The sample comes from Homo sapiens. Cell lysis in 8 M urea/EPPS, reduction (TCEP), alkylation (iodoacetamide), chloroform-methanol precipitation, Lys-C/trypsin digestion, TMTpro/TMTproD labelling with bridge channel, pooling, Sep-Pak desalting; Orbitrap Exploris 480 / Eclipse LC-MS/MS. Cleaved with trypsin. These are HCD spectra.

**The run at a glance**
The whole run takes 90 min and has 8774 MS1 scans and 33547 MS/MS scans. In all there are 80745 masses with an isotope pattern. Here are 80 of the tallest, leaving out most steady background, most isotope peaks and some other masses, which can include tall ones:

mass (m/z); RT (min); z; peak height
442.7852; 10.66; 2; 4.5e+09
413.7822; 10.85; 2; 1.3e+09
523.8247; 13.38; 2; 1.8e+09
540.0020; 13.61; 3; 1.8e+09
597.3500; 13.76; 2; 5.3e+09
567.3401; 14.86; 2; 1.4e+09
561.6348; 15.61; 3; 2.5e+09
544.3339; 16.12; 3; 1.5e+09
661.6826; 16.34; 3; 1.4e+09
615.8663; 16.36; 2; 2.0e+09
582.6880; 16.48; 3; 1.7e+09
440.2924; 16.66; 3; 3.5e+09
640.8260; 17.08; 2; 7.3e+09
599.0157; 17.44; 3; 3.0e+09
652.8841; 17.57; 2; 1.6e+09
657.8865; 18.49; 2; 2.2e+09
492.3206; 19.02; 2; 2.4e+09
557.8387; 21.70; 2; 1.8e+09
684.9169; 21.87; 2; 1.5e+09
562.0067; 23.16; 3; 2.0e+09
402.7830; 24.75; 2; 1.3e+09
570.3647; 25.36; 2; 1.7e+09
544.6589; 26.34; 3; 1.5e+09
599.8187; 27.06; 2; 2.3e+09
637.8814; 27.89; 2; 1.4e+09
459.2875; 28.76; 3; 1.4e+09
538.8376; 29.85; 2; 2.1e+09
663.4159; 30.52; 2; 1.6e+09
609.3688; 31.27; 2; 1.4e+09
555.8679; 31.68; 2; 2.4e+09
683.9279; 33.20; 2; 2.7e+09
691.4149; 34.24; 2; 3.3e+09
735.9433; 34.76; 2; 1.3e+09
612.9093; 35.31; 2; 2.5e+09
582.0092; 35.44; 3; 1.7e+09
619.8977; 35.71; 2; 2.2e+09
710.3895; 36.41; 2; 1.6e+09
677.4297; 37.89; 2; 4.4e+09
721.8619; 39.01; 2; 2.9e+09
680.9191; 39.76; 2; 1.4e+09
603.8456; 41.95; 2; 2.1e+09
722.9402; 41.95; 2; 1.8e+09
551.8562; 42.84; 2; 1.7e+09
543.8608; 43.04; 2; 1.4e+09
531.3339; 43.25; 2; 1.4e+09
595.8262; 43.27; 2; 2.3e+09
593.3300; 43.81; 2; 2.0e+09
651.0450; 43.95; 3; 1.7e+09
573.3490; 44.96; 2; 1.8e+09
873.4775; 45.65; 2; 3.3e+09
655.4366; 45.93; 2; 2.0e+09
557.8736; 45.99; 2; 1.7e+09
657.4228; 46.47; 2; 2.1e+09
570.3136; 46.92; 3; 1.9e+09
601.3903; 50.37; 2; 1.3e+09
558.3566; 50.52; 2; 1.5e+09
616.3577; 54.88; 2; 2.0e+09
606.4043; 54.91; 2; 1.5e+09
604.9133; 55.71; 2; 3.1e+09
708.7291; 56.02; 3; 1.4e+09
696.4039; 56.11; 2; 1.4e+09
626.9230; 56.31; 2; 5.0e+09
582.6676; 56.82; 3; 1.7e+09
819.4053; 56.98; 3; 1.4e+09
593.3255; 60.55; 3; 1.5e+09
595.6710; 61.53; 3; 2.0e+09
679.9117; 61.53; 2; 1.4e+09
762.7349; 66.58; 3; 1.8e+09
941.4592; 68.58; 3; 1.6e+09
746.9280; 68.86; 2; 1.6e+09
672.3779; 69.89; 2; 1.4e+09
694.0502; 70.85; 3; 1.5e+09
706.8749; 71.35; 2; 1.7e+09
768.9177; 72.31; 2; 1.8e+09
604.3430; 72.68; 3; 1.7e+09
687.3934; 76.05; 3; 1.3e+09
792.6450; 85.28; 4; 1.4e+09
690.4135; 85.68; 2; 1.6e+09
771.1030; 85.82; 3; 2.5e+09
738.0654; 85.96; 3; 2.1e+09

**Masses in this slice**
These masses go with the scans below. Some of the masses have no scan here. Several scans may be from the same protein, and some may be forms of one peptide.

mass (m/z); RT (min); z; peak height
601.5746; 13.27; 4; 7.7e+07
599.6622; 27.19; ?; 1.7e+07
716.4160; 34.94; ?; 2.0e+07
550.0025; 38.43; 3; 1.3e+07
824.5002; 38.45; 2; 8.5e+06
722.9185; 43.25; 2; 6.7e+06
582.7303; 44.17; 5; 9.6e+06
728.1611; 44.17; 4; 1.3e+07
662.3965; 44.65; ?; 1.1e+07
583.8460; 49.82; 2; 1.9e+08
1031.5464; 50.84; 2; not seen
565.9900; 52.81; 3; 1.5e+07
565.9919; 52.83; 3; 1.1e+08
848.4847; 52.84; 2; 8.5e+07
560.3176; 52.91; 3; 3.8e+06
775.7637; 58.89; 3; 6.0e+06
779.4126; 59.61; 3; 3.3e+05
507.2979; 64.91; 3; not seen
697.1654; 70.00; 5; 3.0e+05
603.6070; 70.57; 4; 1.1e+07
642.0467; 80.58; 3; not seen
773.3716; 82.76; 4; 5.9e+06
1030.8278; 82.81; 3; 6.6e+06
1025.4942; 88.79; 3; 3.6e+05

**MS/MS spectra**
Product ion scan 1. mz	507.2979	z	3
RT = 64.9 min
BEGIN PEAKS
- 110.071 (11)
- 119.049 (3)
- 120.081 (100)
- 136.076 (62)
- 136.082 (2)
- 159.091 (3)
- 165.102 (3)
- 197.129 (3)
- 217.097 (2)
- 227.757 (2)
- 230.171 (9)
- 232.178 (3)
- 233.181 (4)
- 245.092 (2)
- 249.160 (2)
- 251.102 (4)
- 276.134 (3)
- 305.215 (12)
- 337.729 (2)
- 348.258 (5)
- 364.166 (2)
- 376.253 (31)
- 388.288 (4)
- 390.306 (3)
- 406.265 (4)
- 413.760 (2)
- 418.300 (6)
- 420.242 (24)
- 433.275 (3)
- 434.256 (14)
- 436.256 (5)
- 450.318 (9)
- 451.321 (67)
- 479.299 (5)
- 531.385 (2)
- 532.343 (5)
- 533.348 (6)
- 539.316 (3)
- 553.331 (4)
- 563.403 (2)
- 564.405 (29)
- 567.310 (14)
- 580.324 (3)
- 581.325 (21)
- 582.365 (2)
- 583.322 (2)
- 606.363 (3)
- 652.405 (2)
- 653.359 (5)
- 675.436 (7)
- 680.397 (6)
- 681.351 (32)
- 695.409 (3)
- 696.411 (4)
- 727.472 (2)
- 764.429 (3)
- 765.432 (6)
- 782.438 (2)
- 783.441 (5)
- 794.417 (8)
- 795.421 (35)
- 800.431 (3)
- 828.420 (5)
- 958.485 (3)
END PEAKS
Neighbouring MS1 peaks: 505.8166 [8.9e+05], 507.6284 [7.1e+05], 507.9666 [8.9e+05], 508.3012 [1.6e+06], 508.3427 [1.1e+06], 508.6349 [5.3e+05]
Proposed sequence: (+304.21)-DFNFQLK(+304.21) [98%]
Peak assignments: 120.081 imm. F | 451.321 y1 | 681.351 b3 | 564.405 y2 | 420.242 b1 | 567.310 b2 | 305.215 tag ion | 675.436 y3-NH3 | 653.359 a3 | 828.420 b4 | 539.316 a2 | 800.431 a4 | 276.134 int(FQ)

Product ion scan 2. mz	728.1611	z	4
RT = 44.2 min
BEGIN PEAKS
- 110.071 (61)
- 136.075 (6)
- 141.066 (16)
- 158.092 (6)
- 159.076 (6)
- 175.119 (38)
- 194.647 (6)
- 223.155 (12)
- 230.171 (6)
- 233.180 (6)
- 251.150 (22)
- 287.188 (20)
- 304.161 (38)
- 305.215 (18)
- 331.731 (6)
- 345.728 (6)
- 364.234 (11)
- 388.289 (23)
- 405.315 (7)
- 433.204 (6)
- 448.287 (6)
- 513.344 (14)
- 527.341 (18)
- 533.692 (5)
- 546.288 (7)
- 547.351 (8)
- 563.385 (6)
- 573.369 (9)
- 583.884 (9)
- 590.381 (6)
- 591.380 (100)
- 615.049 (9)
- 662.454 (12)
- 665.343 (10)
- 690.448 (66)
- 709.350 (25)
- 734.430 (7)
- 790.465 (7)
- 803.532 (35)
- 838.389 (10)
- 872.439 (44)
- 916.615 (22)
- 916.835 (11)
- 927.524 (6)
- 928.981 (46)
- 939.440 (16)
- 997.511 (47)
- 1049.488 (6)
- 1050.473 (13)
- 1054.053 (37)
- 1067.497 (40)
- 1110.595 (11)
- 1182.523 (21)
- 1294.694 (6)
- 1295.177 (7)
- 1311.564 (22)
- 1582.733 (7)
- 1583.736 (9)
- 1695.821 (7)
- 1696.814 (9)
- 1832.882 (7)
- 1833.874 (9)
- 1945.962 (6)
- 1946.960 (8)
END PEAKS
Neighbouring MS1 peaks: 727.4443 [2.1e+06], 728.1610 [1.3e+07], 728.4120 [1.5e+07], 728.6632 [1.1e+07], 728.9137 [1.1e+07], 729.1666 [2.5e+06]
Proposed sequence: GTK(+304.21)VILHLK(+304.21)EDQTEYLEER [99%]
Peak assignments: 591.380 b3 | 690.448 b4 | 110.071 imm. H | 997.511 y13^2 | 928.981 y12^2 | 872.439 y11^2 | 1067.497 y8 | 175.119 y1 | 304.161 y2 | 1054.053 y14^2 | 803.532 b5 | 709.350 y5 | 1311.564 y10 | 916.615 b6 | 251.150 int(LH) | 1182.523 y9 | 287.188 b3-H2O^2 | 527.341 b7^2 | 305.215 tag ion | 141.066 b2-H2O | 939.440 y7 | 1050.473 y8-NH3 | 223.155 int(LH-CO) | 662.454 a4 | 1110.595 y15^2 | 364.234 int(ILH) | 838.389 y6 | 665.343 y13^3 | 583.884 b8^2 | 573.369 b3-H2O | 615.049 b11^3 | 790.465 int(LK(+304.21)ED) | 546.288 y4 | 734.430 b14^3 | 158.092 y1-NH3 | 159.076 b2 | 136.075 imm. Y | 345.728 b4^2 | 433.204 y3 | 563.385 a3 | 1049.488 y8-H2O | 533.692 b9^3

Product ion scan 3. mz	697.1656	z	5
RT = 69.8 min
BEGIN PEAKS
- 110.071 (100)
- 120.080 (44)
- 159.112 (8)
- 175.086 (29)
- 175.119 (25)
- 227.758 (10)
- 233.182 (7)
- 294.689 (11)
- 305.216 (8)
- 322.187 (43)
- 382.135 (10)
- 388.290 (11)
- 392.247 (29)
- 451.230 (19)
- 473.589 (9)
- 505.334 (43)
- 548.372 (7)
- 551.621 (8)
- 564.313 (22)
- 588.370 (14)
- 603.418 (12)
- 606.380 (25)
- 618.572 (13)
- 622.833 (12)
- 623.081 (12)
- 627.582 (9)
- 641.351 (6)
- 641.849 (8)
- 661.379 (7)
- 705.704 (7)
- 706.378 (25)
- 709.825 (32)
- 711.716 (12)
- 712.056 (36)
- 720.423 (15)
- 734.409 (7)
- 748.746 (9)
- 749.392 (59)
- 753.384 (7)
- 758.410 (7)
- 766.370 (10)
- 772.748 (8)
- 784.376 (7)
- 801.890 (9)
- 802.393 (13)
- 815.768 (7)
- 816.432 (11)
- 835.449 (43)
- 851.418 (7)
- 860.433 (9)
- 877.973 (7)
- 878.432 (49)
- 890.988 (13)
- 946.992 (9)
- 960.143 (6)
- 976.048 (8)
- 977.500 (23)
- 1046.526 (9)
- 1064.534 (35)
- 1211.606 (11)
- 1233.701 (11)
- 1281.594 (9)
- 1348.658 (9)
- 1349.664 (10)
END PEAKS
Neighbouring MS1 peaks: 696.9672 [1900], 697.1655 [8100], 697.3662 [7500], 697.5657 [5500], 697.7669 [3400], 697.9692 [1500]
Proposed sequence: (+304.21)-SLTNDW(+15.99)EDHLAVK(+304.21)HFSVEGQLEFR [70%]
Peak assignments: 110.071 imm. H | 749.392 y6 | 878.432 y7 | 120.080 imm. F | 322.187 y2 | 505.334 b2 | 835.449 b5 | 712.056 b13^3 | 1064.534 y9 | 709.825 b9^2 | 392.247 b1 | 606.380 b3 | 175.119 y1 | 977.500 y8 | 564.313 y4 | 451.230 y3 | 720.423 b4 | 588.370 b3-H2O | 890.988 y12^2 | 802.393 b11^2 M+1 | 603.418 int(AVK(+304.21)) | 1211.606 y10 | 382.135 int(EDH) | 766.370 b10^2 | 1349.664 y11 M+1 | 1046.526 y9-H2O | 801.890 b11^2 | 1281.594 b8 | 1348.658 y11 | 860.433 y7-H2O | 772.748 y17^3 | 976.048 y14^2 | 305.216 tag ion | 851.418 b12^2 | 734.409 y16^3 | 815.768 y18^3

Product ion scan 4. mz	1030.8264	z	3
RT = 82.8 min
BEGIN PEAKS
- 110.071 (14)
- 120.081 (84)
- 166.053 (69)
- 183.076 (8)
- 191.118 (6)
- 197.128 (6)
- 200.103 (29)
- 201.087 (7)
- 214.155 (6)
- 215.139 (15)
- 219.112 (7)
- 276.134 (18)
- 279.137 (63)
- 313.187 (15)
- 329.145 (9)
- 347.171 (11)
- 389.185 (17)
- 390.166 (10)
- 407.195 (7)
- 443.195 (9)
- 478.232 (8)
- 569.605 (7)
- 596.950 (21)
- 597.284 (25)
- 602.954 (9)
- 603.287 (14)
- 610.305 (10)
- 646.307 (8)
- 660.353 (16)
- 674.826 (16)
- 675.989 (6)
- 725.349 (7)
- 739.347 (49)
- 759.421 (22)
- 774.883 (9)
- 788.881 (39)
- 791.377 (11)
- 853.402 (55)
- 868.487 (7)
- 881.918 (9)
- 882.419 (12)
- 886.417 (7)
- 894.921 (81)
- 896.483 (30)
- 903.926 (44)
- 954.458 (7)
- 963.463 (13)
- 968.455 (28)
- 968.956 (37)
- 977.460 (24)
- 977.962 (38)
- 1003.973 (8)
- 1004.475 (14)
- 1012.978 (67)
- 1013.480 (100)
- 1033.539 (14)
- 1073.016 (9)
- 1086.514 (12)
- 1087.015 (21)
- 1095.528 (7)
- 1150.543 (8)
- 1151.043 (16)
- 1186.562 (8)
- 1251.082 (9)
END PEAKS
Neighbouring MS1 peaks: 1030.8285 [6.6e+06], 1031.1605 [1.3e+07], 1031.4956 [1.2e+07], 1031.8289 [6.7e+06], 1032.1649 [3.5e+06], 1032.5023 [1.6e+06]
Proposed sequence: (+304.21)-PEEVHHGEEEVETFAFQAEIAQLM(+15.99) [99%]
Peak assignments: 1013.480 b15^2 M+1 | 120.081 imm. F | 894.921 b13-H2O^2 | 166.053 y1 | 1012.978 b15^2 | 279.137 y2 | 853.402 b12^2 | 739.347 b10^2 | 903.926 b13^2 | 788.881 b11^2 | 977.962 b14^2 M+1 | 968.956 b14-H2O^2 M+1 | 896.483 b5 | 200.103 int(QA) | 968.455 b14-H2O^2 | 977.460 b14^2 | 759.421 b4 | 1087.015 b16^2 M+1 | 276.134 int(FQ) | 389.185 y3-H2O | 660.353 b3 | 1151.043 b17^2 M+1 | 674.826 b9^2 | 215.139 y2-CH4SO | 313.187 int(IAQ) | 1033.539 b6 | 1004.475 b15-H2O^2 M+1 | 110.071 imm. H | 1086.514 b16^2 | 347.171 int(AFQ) | 390.166 y3-NH3 | 610.305 b8^2 | 329.145 int(QAE) | 1003.973 b15-H2O^2 | 478.232 y4 | 183.076 int(AE-H2O) | 1150.543 b17^2 | 201.087 int(AE) | 407.195 y3 | 219.112 int(FA) | 868.487 a5 | 191.118 int(FA-CO)

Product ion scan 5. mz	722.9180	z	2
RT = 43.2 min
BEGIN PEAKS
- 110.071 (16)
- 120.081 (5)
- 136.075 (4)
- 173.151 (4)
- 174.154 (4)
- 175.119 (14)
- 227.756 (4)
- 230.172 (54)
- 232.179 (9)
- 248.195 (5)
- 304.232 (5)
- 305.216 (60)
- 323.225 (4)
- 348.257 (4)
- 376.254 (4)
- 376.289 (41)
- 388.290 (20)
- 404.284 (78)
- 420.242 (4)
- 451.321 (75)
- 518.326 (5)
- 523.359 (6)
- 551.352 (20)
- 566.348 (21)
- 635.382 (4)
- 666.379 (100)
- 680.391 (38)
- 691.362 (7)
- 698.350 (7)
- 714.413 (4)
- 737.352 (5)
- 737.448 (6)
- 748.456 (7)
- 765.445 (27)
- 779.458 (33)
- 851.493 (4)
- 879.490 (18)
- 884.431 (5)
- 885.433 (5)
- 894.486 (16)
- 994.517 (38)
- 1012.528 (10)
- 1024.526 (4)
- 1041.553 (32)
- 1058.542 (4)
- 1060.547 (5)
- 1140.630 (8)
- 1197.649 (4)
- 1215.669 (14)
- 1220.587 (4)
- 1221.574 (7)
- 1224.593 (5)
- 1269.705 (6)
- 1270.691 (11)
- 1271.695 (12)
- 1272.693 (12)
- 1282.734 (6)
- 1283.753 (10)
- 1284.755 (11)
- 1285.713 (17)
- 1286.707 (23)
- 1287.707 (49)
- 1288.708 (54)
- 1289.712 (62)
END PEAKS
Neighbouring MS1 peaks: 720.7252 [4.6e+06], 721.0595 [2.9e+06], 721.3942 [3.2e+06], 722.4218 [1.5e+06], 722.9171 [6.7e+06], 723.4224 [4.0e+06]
Proposed sequence: (+304.21)-VFDVNDK(+304.21) [99%]
Peak assignments: 666.379 b3 | 404.284 b1 | 451.321 y1 | 305.216 tag ion | 376.289 a1 | 680.391 y3 | 994.517 b6 | 779.458 y4 | 1041.553 y6 | 765.445 b4 | 566.348 y2 | 551.352 b2 | 879.490 b5 | 894.486 y5 | 737.448 a4 | 523.359 a2 | 120.081 imm. F | 851.493 a5 | 1024.526 y6-NH3

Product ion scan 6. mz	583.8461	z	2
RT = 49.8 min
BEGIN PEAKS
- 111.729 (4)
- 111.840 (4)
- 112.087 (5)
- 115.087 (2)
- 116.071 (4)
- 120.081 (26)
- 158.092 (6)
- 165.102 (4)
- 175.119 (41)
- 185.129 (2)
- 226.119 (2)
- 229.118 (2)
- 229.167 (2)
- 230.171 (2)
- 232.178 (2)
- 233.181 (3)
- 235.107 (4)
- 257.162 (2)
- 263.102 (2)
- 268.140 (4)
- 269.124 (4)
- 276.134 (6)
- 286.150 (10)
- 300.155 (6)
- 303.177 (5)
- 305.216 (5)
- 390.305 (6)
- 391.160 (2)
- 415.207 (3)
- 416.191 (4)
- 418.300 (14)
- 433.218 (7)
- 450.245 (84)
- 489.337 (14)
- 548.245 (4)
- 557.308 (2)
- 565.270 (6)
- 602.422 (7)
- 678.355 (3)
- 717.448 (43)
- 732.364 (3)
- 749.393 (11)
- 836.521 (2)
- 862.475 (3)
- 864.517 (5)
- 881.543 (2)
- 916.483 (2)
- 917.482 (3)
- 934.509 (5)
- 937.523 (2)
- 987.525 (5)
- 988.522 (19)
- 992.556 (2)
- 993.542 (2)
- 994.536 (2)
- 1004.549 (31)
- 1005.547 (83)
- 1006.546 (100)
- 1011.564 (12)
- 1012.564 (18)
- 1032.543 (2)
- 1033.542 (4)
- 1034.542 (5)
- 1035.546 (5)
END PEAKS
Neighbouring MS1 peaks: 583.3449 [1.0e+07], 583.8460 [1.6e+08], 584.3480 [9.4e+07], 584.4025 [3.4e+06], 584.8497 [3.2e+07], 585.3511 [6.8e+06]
Proposed sequence: (+304.21)-IALDFQR [99%]
Peak assignments: 450.245 y3 | 717.448 b4 | 175.119 y1 | 120.081 imm. F | 489.337 b2 | 418.300 b1 | 749.393 y6 | 286.150 y2-NH3 | 433.218 y3-NH3 | 602.422 b3 | 276.134 int(FQ) | 390.305 a1 | 158.092 y1-NH3 | 300.155 int(ALD) | 565.270 y4 | 305.216 tag ion | 112.087 imm. R-NH3 | 303.177 y2 | 864.517 b5 | 548.245 y4-NH3 | 235.107 int(DF-CO) | 678.355 y5 | 732.364 y6-NH3 | 992.556 b6 | 185.129 int(AL) | 229.118 int(LD) | 836.521 a5 | 263.102 int(DF) | 391.160 int(DFQ)

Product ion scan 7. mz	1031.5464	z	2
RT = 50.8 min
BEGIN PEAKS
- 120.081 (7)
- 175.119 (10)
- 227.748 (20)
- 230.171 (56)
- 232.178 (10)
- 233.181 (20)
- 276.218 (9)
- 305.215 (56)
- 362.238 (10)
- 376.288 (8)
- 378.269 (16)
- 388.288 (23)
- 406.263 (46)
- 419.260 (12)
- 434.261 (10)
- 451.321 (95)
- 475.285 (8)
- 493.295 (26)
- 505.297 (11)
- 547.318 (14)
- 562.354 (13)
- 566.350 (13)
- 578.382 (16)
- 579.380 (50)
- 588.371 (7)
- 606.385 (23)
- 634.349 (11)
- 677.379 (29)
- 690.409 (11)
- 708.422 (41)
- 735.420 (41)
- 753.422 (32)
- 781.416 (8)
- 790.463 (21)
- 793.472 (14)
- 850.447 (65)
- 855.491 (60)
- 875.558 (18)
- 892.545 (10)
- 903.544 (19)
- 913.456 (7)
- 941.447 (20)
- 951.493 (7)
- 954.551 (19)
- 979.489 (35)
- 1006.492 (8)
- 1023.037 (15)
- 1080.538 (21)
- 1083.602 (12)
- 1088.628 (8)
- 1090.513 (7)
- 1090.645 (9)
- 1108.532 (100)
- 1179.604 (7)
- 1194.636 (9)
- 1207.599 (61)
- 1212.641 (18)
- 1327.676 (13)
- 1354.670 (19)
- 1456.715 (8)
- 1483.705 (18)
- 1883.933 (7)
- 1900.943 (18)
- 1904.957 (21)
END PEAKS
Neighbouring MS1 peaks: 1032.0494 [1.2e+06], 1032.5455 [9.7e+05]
Proposed sequence: (+304.21)-TSLEDEEVFEQK(+304.21) [99%]
Peak assignments: 1108.532 b7 | 451.321 y1 | 850.447 b5 | 1207.599 b8 | 855.491 y4 | 305.215 tag ion | 579.380 y2 | 406.263 b1 | 708.422 y3 | 735.420 b4 | 979.489 b6 | 493.295 b2 | 606.385 b3 | 1080.538 a7 | 954.551 y5 | 1354.670 b9 | 1483.705 b10 | 1212.641 y7 | 578.382 a3 | 378.269 a1 | 1023.037 prec-NH3^2 | 562.354 y2-NH3 | 1327.676 y8 | 1083.602 y6 | 690.409 y3-H2O | 1194.636 y7-H2O | 475.285 b2-H2O | 1456.715 y9 | 120.081 imm. F | 951.493 a6 | 588.371 b3-H2O | 1090.513 b7-H2O | 1179.604 a8

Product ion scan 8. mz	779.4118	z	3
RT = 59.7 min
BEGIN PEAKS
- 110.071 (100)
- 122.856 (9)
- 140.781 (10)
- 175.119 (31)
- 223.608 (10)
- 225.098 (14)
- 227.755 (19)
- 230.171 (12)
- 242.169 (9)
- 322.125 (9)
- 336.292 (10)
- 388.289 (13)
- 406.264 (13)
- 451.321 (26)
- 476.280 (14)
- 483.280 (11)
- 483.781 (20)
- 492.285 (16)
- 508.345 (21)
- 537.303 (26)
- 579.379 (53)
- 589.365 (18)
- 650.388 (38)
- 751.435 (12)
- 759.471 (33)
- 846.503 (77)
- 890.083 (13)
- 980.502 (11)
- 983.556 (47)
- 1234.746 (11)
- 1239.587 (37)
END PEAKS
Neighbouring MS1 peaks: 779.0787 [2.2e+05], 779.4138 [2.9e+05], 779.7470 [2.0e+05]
Proposed sequence: (+304.21)-TMLTNDGSDIHSAVLSTIR at M+1 [99%]
Peak assignments: 110.071 imm. H | 846.503 y8 | 983.556 y9 | 650.388 b3 | 1239.587 b9 | 759.471 y7 | 175.119 y1 | 537.303 b2 | 483.781 y9-H2O^2 M+1 | 589.365 y5 | 492.285 y9^2 | 225.098 int(HS) | 476.280 y4 | 406.264 b1 | 751.435 b4 | 483.280 y9-H2O^2 | 980.502 b6

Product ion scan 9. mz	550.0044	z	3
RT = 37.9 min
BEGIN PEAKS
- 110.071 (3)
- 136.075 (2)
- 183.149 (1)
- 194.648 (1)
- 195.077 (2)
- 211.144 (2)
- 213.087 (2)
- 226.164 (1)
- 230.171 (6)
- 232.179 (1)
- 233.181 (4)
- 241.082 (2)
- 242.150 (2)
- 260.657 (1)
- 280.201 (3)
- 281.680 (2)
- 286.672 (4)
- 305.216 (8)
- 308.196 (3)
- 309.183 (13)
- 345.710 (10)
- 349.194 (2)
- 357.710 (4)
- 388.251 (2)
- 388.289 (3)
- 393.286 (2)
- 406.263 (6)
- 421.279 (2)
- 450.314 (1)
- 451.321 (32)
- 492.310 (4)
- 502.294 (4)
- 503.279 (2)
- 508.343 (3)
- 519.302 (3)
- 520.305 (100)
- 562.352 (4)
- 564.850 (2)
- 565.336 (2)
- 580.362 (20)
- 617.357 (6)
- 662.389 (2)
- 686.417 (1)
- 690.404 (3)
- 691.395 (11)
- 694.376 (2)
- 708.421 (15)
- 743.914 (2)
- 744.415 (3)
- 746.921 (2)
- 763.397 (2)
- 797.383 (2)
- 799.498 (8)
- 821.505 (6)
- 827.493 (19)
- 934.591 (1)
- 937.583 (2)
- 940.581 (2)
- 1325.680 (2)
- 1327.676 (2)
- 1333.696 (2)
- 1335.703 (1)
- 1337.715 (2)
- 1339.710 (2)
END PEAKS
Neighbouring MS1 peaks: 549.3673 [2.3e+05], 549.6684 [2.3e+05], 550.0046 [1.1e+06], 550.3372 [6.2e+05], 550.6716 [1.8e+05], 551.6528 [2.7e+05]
Proposed sequence: (+304.21)-TNPPLIQEK(+304.21) [99%]
Peak assignments: 520.305 b2 | 451.321 y1 | 580.362 y2 | 827.493 b5 | 708.421 y3 | 691.395 y3-NH3 | 345.710 y3-H2O^2 | 305.216 tag ion | 799.498 a5 | 406.263 b1 | 617.357 b3 | 821.505 y4 | 492.310 a2 | 502.294 b2-H2O | 562.352 y2-H2O | 690.404 y3-H2O | 308.196 int(PPL) | 940.581 b6 | 503.279 b2-NH3 | 242.150 int(IQ) | 281.680 y2-H2O^2 | 421.279 int(PPLI) | 211.144 int(PL) | 564.850 y7^2 | 183.149 int(PL-CO) | 226.164 y1^2 | 934.591 y5

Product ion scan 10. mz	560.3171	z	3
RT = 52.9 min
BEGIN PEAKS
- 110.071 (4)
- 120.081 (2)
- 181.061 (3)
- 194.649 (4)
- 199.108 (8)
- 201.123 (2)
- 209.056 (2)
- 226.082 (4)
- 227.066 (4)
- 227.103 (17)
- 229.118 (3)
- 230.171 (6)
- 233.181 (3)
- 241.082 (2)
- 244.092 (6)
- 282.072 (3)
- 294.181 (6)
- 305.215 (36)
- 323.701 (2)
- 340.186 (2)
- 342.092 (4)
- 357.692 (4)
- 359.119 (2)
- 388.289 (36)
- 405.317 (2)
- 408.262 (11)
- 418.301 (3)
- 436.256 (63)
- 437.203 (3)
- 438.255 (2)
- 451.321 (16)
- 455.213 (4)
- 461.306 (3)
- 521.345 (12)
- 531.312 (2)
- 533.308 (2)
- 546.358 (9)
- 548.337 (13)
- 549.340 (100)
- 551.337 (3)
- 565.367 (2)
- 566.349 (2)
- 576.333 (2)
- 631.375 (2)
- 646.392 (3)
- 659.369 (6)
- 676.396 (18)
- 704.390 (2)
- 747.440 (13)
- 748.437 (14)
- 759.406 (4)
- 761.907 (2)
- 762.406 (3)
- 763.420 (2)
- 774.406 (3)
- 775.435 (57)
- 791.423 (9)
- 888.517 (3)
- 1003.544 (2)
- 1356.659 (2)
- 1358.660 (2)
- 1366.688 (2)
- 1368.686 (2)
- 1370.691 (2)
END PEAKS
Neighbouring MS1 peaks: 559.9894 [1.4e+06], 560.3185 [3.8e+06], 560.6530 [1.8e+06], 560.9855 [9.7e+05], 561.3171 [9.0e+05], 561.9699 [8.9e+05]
Proposed sequence: (+304.21)-MLPEIDQN(-17.03)K(+304.21) [75%]
Peak assignments: 549.340 b2 | 436.256 b1 | 775.435 b4 | 305.215 tag ion | 676.396 y3 | 227.103 int(PE) | 451.321 y1 | 548.337 y2 | 747.440 a4 | 521.345 a2 | 408.262 a1 | 791.423 y4 | 199.108 int(PE-CO) | 244.092 int(DQ) | 659.369 y3-NH3 | 226.082 int(QN(-17.03)) | 455.213 int(PEID) | 229.118 int(ID) | 646.392 b3 | 888.517 b5 | 340.186 int(LPE) | 1003.544 b6 | 531.312 y2-NH3 | 201.123 int(ID-CO)

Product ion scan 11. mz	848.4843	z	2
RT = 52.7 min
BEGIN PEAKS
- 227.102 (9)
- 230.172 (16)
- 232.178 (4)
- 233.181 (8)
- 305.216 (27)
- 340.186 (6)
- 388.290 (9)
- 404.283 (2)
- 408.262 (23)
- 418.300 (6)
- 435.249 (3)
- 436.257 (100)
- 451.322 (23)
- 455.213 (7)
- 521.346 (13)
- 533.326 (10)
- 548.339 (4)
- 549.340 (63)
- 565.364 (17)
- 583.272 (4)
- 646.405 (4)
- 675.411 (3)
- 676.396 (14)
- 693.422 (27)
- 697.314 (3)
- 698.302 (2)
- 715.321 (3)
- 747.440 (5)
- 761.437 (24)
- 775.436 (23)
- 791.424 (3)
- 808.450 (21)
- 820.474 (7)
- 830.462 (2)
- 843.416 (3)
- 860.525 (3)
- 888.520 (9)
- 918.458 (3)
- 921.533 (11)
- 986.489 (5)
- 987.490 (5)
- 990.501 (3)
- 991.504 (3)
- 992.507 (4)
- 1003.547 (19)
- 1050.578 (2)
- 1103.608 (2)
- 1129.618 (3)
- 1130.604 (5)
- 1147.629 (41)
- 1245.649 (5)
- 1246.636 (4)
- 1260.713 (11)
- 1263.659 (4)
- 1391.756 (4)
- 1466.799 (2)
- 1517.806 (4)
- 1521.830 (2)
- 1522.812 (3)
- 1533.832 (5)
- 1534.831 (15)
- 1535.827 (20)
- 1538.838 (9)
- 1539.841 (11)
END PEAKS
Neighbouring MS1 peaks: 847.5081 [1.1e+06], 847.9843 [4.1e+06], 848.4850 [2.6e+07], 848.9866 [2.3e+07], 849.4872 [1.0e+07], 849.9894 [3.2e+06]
Proposed sequence: (+304.21)-MLPEIDQNK(+304.21) [99%]
Peak assignments: 436.257 b1 | 549.340 b2 | 1147.629 y7 | 305.216 tag ion | 693.422 y3 | 451.322 y1 | 775.436 b4 | 408.262 a1 | 808.450 y4 | 1003.547 b6 | 565.364 y2 | 676.396 y3-NH3 | 521.346 a2 | 921.533 y5 | 1260.713 y8 | 888.520 b5 | 227.102 int(PE) | 455.213 int(PEID) | 340.186 int(LPE) | 1130.604 y7-NH3 | 747.440 a4 | 1245.649 b8 | 548.339 y2-NH3 | 583.272 int(PEIDQ) | 697.314 int(PEIDQN) | 860.525 a5 | 675.411 y3-H2O | 1129.618 y7-H2O | 791.424 y4-NH3 | 1050.578 y6

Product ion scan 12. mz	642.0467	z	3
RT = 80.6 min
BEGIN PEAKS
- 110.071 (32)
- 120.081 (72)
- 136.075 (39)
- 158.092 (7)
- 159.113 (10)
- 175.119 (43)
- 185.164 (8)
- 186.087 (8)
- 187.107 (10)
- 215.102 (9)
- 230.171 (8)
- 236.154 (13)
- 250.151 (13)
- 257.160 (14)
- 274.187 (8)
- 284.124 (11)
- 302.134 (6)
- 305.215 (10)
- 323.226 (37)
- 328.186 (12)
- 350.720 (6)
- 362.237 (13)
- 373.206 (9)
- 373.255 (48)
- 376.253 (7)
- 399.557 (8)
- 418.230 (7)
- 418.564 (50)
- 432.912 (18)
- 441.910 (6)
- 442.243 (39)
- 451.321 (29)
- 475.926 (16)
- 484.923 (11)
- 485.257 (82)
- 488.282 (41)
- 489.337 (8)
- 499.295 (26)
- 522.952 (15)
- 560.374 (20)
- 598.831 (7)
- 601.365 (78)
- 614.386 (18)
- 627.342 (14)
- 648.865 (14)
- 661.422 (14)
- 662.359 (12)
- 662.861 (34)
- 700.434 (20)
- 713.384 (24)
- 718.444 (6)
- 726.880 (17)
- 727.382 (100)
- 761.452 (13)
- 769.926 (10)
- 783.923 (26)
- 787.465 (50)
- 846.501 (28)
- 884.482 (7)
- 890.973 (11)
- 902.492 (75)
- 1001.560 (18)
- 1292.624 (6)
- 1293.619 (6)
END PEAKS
Proposed sequence: (+304.21)-ALATGQFAVFYK(+304.21) [99%]
Peak assignments: 120.081 imm. F | 136.075 imm. Y | 451.321 y1 | 846.501 b6 | 700.434 b5-H2O | 560.374 b3 | 614.386 y2 | 661.422 b4 | 761.452 y3 | 305.215 tag ion | 489.337 b2 | 376.253 b1 | 718.444 b5

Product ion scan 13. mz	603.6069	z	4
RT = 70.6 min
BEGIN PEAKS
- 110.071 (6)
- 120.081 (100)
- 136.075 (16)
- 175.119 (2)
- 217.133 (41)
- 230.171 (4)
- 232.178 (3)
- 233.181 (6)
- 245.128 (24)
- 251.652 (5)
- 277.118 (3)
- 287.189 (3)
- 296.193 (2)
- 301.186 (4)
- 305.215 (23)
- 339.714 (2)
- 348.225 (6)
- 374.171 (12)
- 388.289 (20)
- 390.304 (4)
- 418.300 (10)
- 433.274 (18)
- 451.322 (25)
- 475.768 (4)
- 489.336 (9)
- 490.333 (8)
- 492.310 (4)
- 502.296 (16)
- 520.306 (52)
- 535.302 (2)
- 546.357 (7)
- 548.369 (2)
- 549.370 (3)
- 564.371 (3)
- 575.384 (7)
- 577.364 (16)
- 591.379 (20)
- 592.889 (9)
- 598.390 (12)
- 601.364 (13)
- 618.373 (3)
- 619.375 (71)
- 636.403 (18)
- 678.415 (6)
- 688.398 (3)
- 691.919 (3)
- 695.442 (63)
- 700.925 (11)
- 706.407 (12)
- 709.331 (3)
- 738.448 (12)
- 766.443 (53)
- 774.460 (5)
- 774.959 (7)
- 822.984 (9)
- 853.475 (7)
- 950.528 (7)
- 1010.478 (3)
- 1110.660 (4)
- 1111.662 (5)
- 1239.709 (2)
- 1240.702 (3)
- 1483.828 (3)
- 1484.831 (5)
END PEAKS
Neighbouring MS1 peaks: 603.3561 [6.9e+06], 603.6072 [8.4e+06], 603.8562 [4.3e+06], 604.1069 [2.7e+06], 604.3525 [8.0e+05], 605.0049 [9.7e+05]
Proposed sequence: (+304.21)-QSVFPFESGK(+304.21)PFK(+304.21) at M+1 [99%]
Peak assignments: 120.081 imm. F | 619.375 b3 | 695.442 y3 | 766.443 b4 | 520.306 b2 | 217.133 int(FP-CO) | 451.322 y1 | 245.128 int(FP) | 305.215 tag ion | 591.379 a3 | 636.403 y6^2 | 433.274 b1 | 502.296 b2-H2O | 577.364 int(SGK(+304.21)) | 601.364 b3-H2O | 706.407 int(ESGK(+304.21)) | 598.390 y2 | 738.448 a4 | 374.171 int(PFE) | 700.925 y7^2 | 592.889 y5^2 | 822.984 y9^2 | 490.333 int(GK(+304.21)) | 950.528 int(PFESGK(+304.21)) | 774.959 y8^2 M+1 | 348.225 y3^2 | 678.415 y3-NH3 | 774.460 y8^2 | 492.310 a2 | 277.118 int(FE) | 564.371 y4^2 | 691.919 y7-H2O^2 | 339.714 y3-NH3^2

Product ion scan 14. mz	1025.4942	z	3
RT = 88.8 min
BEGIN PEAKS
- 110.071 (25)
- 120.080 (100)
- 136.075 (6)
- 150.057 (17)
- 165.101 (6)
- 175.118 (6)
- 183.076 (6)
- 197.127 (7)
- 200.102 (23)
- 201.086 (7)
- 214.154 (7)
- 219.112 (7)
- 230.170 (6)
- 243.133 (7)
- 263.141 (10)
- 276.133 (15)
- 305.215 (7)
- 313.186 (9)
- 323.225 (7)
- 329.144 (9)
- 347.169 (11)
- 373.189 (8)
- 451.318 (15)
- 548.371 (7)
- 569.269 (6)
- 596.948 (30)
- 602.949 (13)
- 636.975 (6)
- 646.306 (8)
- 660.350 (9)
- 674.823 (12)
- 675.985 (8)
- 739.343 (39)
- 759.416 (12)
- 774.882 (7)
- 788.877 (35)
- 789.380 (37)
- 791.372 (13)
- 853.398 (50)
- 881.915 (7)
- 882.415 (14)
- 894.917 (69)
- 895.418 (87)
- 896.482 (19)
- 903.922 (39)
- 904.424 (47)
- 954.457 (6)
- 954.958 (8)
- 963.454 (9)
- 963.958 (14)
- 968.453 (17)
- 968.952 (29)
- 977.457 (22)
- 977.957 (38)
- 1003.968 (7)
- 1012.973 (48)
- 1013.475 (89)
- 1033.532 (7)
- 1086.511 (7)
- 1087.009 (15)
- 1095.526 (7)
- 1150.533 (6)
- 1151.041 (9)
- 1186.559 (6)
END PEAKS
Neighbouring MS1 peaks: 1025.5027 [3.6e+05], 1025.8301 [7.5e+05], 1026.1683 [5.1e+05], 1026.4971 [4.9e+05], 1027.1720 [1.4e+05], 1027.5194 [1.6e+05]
Against scan 4, the neutral mass is about 16.00 Da lighter. Recurring here: scan 4's b10^2, b11^2, b12^2, b13^2, b14^2, b15^2, b16^2 and b17^2. Shifted by that mass: that scan's y1 to 150.057, y2 to 263.141.
Proposed sequence: (+304.21)-PEEVHHGEEEVETFAFQAEIAQLM [99%]
Peak assignments: 120.080 imm. F | 1013.475 b15^2 M+1 | 895.418 b13-H2O^2 M+1 | 894.917 b13-H2O^2 | 853.398 b12^2 | 1012.973 b15^2 | 904.424 b13^2 M+1 | 739.343 b10^2 | 903.922 b13^2 | 977.957 b14^2 M+1 | 789.380 b11^2 M+1 | 788.877 b11^2 | 968.952 b14-H2O^2 M+1 | 110.071 imm. H | 200.102 int(QA) | 977.457 b14^2 | 896.482 b5 | 968.453 b14-H2O^2 | 150.057 y1 | 276.133 int(FQ) | 1087.009 b16^2 M+1 | 759.416 b4 | 674.823 b9^2 | 347.169 int(AFQ) | 263.141 y2 | 660.350 b3 | 1151.041 b17^2 M+1 | 313.186 int(IAQ) | 329.144 int(QAE) | 373.189 y3-H2O | 1003.968 b15-H2O^2 | 1086.511 b16^2 | 1033.532 b6 | 201.086 int(AE) | 243.133 int(EI) | 219.112 int(FA) | 305.215 tag ion | 183.076 int(AE-H2O) | 1150.533 b17^2

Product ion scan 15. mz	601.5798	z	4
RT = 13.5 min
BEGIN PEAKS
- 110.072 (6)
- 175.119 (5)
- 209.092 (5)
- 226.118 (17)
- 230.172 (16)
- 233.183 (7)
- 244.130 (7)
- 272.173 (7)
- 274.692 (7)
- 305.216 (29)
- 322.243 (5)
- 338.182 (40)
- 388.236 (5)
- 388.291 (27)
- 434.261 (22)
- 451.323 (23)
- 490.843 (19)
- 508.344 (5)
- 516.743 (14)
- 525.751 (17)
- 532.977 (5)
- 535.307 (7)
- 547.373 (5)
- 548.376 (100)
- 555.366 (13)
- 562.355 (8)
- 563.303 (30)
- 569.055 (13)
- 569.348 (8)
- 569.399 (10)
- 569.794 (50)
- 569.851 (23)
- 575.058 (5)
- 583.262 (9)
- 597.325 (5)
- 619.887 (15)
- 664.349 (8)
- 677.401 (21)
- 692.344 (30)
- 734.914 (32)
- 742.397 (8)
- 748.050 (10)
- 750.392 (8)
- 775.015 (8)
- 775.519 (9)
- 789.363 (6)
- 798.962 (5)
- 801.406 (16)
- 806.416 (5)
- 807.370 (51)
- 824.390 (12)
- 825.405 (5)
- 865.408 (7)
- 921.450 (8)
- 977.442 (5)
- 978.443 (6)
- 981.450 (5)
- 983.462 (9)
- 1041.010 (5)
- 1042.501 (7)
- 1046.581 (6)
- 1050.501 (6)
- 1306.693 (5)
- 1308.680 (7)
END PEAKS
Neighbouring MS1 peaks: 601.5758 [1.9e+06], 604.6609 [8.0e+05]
Proposed sequence: EEEDK(+304.21)DDEEK(+304.21)PK(+304.21) [90%]
Peak assignments: 548.376 y2 | 734.914 y7^2 | 305.216 tag ion | 451.323 y1 | 677.401 y6^2 | 490.843 y3^2 | 525.751 b6^2 | 619.887 y5^2 | 516.743 b6-H2O^2 | 555.366 y4^2 | 583.262 b7^2 | 274.692 y2^2 | 1050.501 b6 | 597.325 prec-NH3^4

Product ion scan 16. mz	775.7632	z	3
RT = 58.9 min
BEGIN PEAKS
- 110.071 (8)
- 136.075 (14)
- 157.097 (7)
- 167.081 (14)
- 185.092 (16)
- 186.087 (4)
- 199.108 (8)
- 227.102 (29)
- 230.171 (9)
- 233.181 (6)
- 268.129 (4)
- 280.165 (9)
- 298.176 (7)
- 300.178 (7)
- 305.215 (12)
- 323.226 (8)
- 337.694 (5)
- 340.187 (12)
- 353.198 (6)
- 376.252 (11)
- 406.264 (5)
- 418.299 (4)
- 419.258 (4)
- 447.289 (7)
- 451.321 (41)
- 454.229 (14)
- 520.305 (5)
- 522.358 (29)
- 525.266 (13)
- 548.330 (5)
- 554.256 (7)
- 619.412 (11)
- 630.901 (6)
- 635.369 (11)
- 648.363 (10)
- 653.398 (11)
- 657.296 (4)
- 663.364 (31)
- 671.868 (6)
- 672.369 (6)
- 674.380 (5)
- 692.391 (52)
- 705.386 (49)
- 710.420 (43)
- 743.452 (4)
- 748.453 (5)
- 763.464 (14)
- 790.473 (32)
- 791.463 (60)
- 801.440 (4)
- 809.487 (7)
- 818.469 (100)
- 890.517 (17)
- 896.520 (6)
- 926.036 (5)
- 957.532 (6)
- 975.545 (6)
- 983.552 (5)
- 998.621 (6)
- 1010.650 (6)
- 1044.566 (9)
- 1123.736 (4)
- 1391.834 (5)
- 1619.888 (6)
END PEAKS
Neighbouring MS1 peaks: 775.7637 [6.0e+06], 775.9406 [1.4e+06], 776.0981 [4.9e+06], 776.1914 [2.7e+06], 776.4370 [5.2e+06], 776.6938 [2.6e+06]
Proposed sequence: (+304.21)-TNQGIPELNASSVGMAK(+304.21) [99%]
Peak assignments: 818.469 b5 | 705.386 b4 | 710.420 y4 | 451.321 y1 | 790.473 a5 | 522.358 y2 | 454.229 int(PELN) | 525.266 int(PELNA) | 340.187 int(IPE) | 305.215 tag ion | 653.398 y3 | 648.363 b3 | 1044.566 b7 | 809.487 y5 | 896.520 y6 | 983.552 y7 | 520.305 b2 | 406.264 b1 | 801.440 b5-NH3

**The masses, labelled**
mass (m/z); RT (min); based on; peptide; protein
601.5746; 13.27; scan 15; EEEDK(+304.21)DDEEK(+304.21)PK(+304.21); HSP90AB1 (or a close relative)
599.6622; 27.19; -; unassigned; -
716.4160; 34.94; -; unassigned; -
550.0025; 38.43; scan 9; (+304.21)-TNPPLIQEK(+304.21); EIF4G2
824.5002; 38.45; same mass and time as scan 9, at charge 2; (+304.21)-TNPPLIQEK(+304.21); EIF4G2
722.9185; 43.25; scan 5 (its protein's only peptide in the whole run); (+304.21)-VFDVNDK(+304.21); EFNA5 (rests on one peptide)
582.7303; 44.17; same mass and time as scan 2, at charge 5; GTK(+304.21)VILHLK(+304.21)EDQTEYLEER; HSP90AB1 (or a close relative)
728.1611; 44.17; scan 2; GTK(+304.21)VILHLK(+304.21)EDQTEYLEER; HSP90AB1 (or a close relative)
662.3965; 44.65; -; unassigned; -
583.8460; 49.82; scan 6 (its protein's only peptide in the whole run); (+304.21)-IALDFQR; LGALS3 (rests on one peptide)
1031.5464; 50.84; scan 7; (+304.21)-TSLEDEEVFEQK(+304.21); TRMU
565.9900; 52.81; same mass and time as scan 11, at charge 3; (+304.21)-MLPEIDQNK(+304.21); EIF4G2
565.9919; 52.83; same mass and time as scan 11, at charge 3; (+304.21)-MLPEIDQNK(+304.21); EIF4G2
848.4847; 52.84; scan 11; (+304.21)-MLPEIDQNK(+304.21); EIF4G2
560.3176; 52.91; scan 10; (+304.21)-MLPEIDQN(-17.03)K(+304.21) (uncertain); EIF4G2, if the peptide is right
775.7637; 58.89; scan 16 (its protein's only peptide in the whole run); (+304.21)-TNQGIPELNASSVGMAK(+304.21); PHKA2 (rests on one peptide)
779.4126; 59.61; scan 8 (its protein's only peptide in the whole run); (+304.21)-TMLTNDGSDIHSAVLSTIR at M+1; PHKA2 (rests on one peptide)
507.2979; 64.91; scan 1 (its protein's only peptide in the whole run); (+304.21)-DFNFQLK(+304.21); PISD (rests on one peptide)
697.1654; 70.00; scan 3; (+304.21)-SLTNDW(+15.99)EDHLAVK(+304.21)HFSVEGQLEFR (uncertain); HSP90AB1 (or a close relative), if the peptide is right
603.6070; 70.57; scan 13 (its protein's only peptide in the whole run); (+304.21)-QSVFPFESGK(+304.21)PFK(+304.21) at M+1; LGALS3 (rests on one peptide)
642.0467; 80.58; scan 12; (+304.21)-ALATGQFAVFYK(+304.21); TRMU
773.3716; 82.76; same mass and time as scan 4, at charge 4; (+304.21)-PEEVHHGEEEVETFAFQAEIAQLM(+15.99); HSP90AB1
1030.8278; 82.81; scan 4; (+304.21)-PEEVHHGEEEVETFAFQAEIAQLM(+15.99); HSP90AB1
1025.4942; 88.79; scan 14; (+304.21)-PEEVHHGEEEVETFAFQAEIAQLM; HSP90AB1

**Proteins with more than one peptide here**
- Scans 2, 4, 14 and 15: 3 peptides of Heat shock protein HSP 90-beta (HSP90AB1, P08238). These scans cover residues 2-25, 178-196 and 238-249 of its 724 residues. 2 of the peptides could also come from a close relative. Scan 3 may belong here too.
- Scans 6 and 13: 2 peptides of Galectin-3 (LGALS3, P17931). These scans cover residues 145-151 and 187-199 of its 250 residues.
- Scans 7 and 12: 2 peptides of Mitochondrial tRNA-specific 2-thiouridylase 1 (TRMU, O75648). These scans cover residues 131-142 and 362-373 of its 421 residues.
- Scans 8 and 16: 2 peptides of Phosphorylase b kinase regulatory subunit alpha, liver isoform (PHKA2, P46019). These scans cover residues 190-206 and 569-587 of its 1235 residues.
- Scans 9 and 11: 2 peptides of Eukaryotic translation initiation factor 4 gamma 2 (EIF4G2, P78344). These scans cover residues 521-529 and 704-712 of its 907 residues. Scan 10 may belong here too.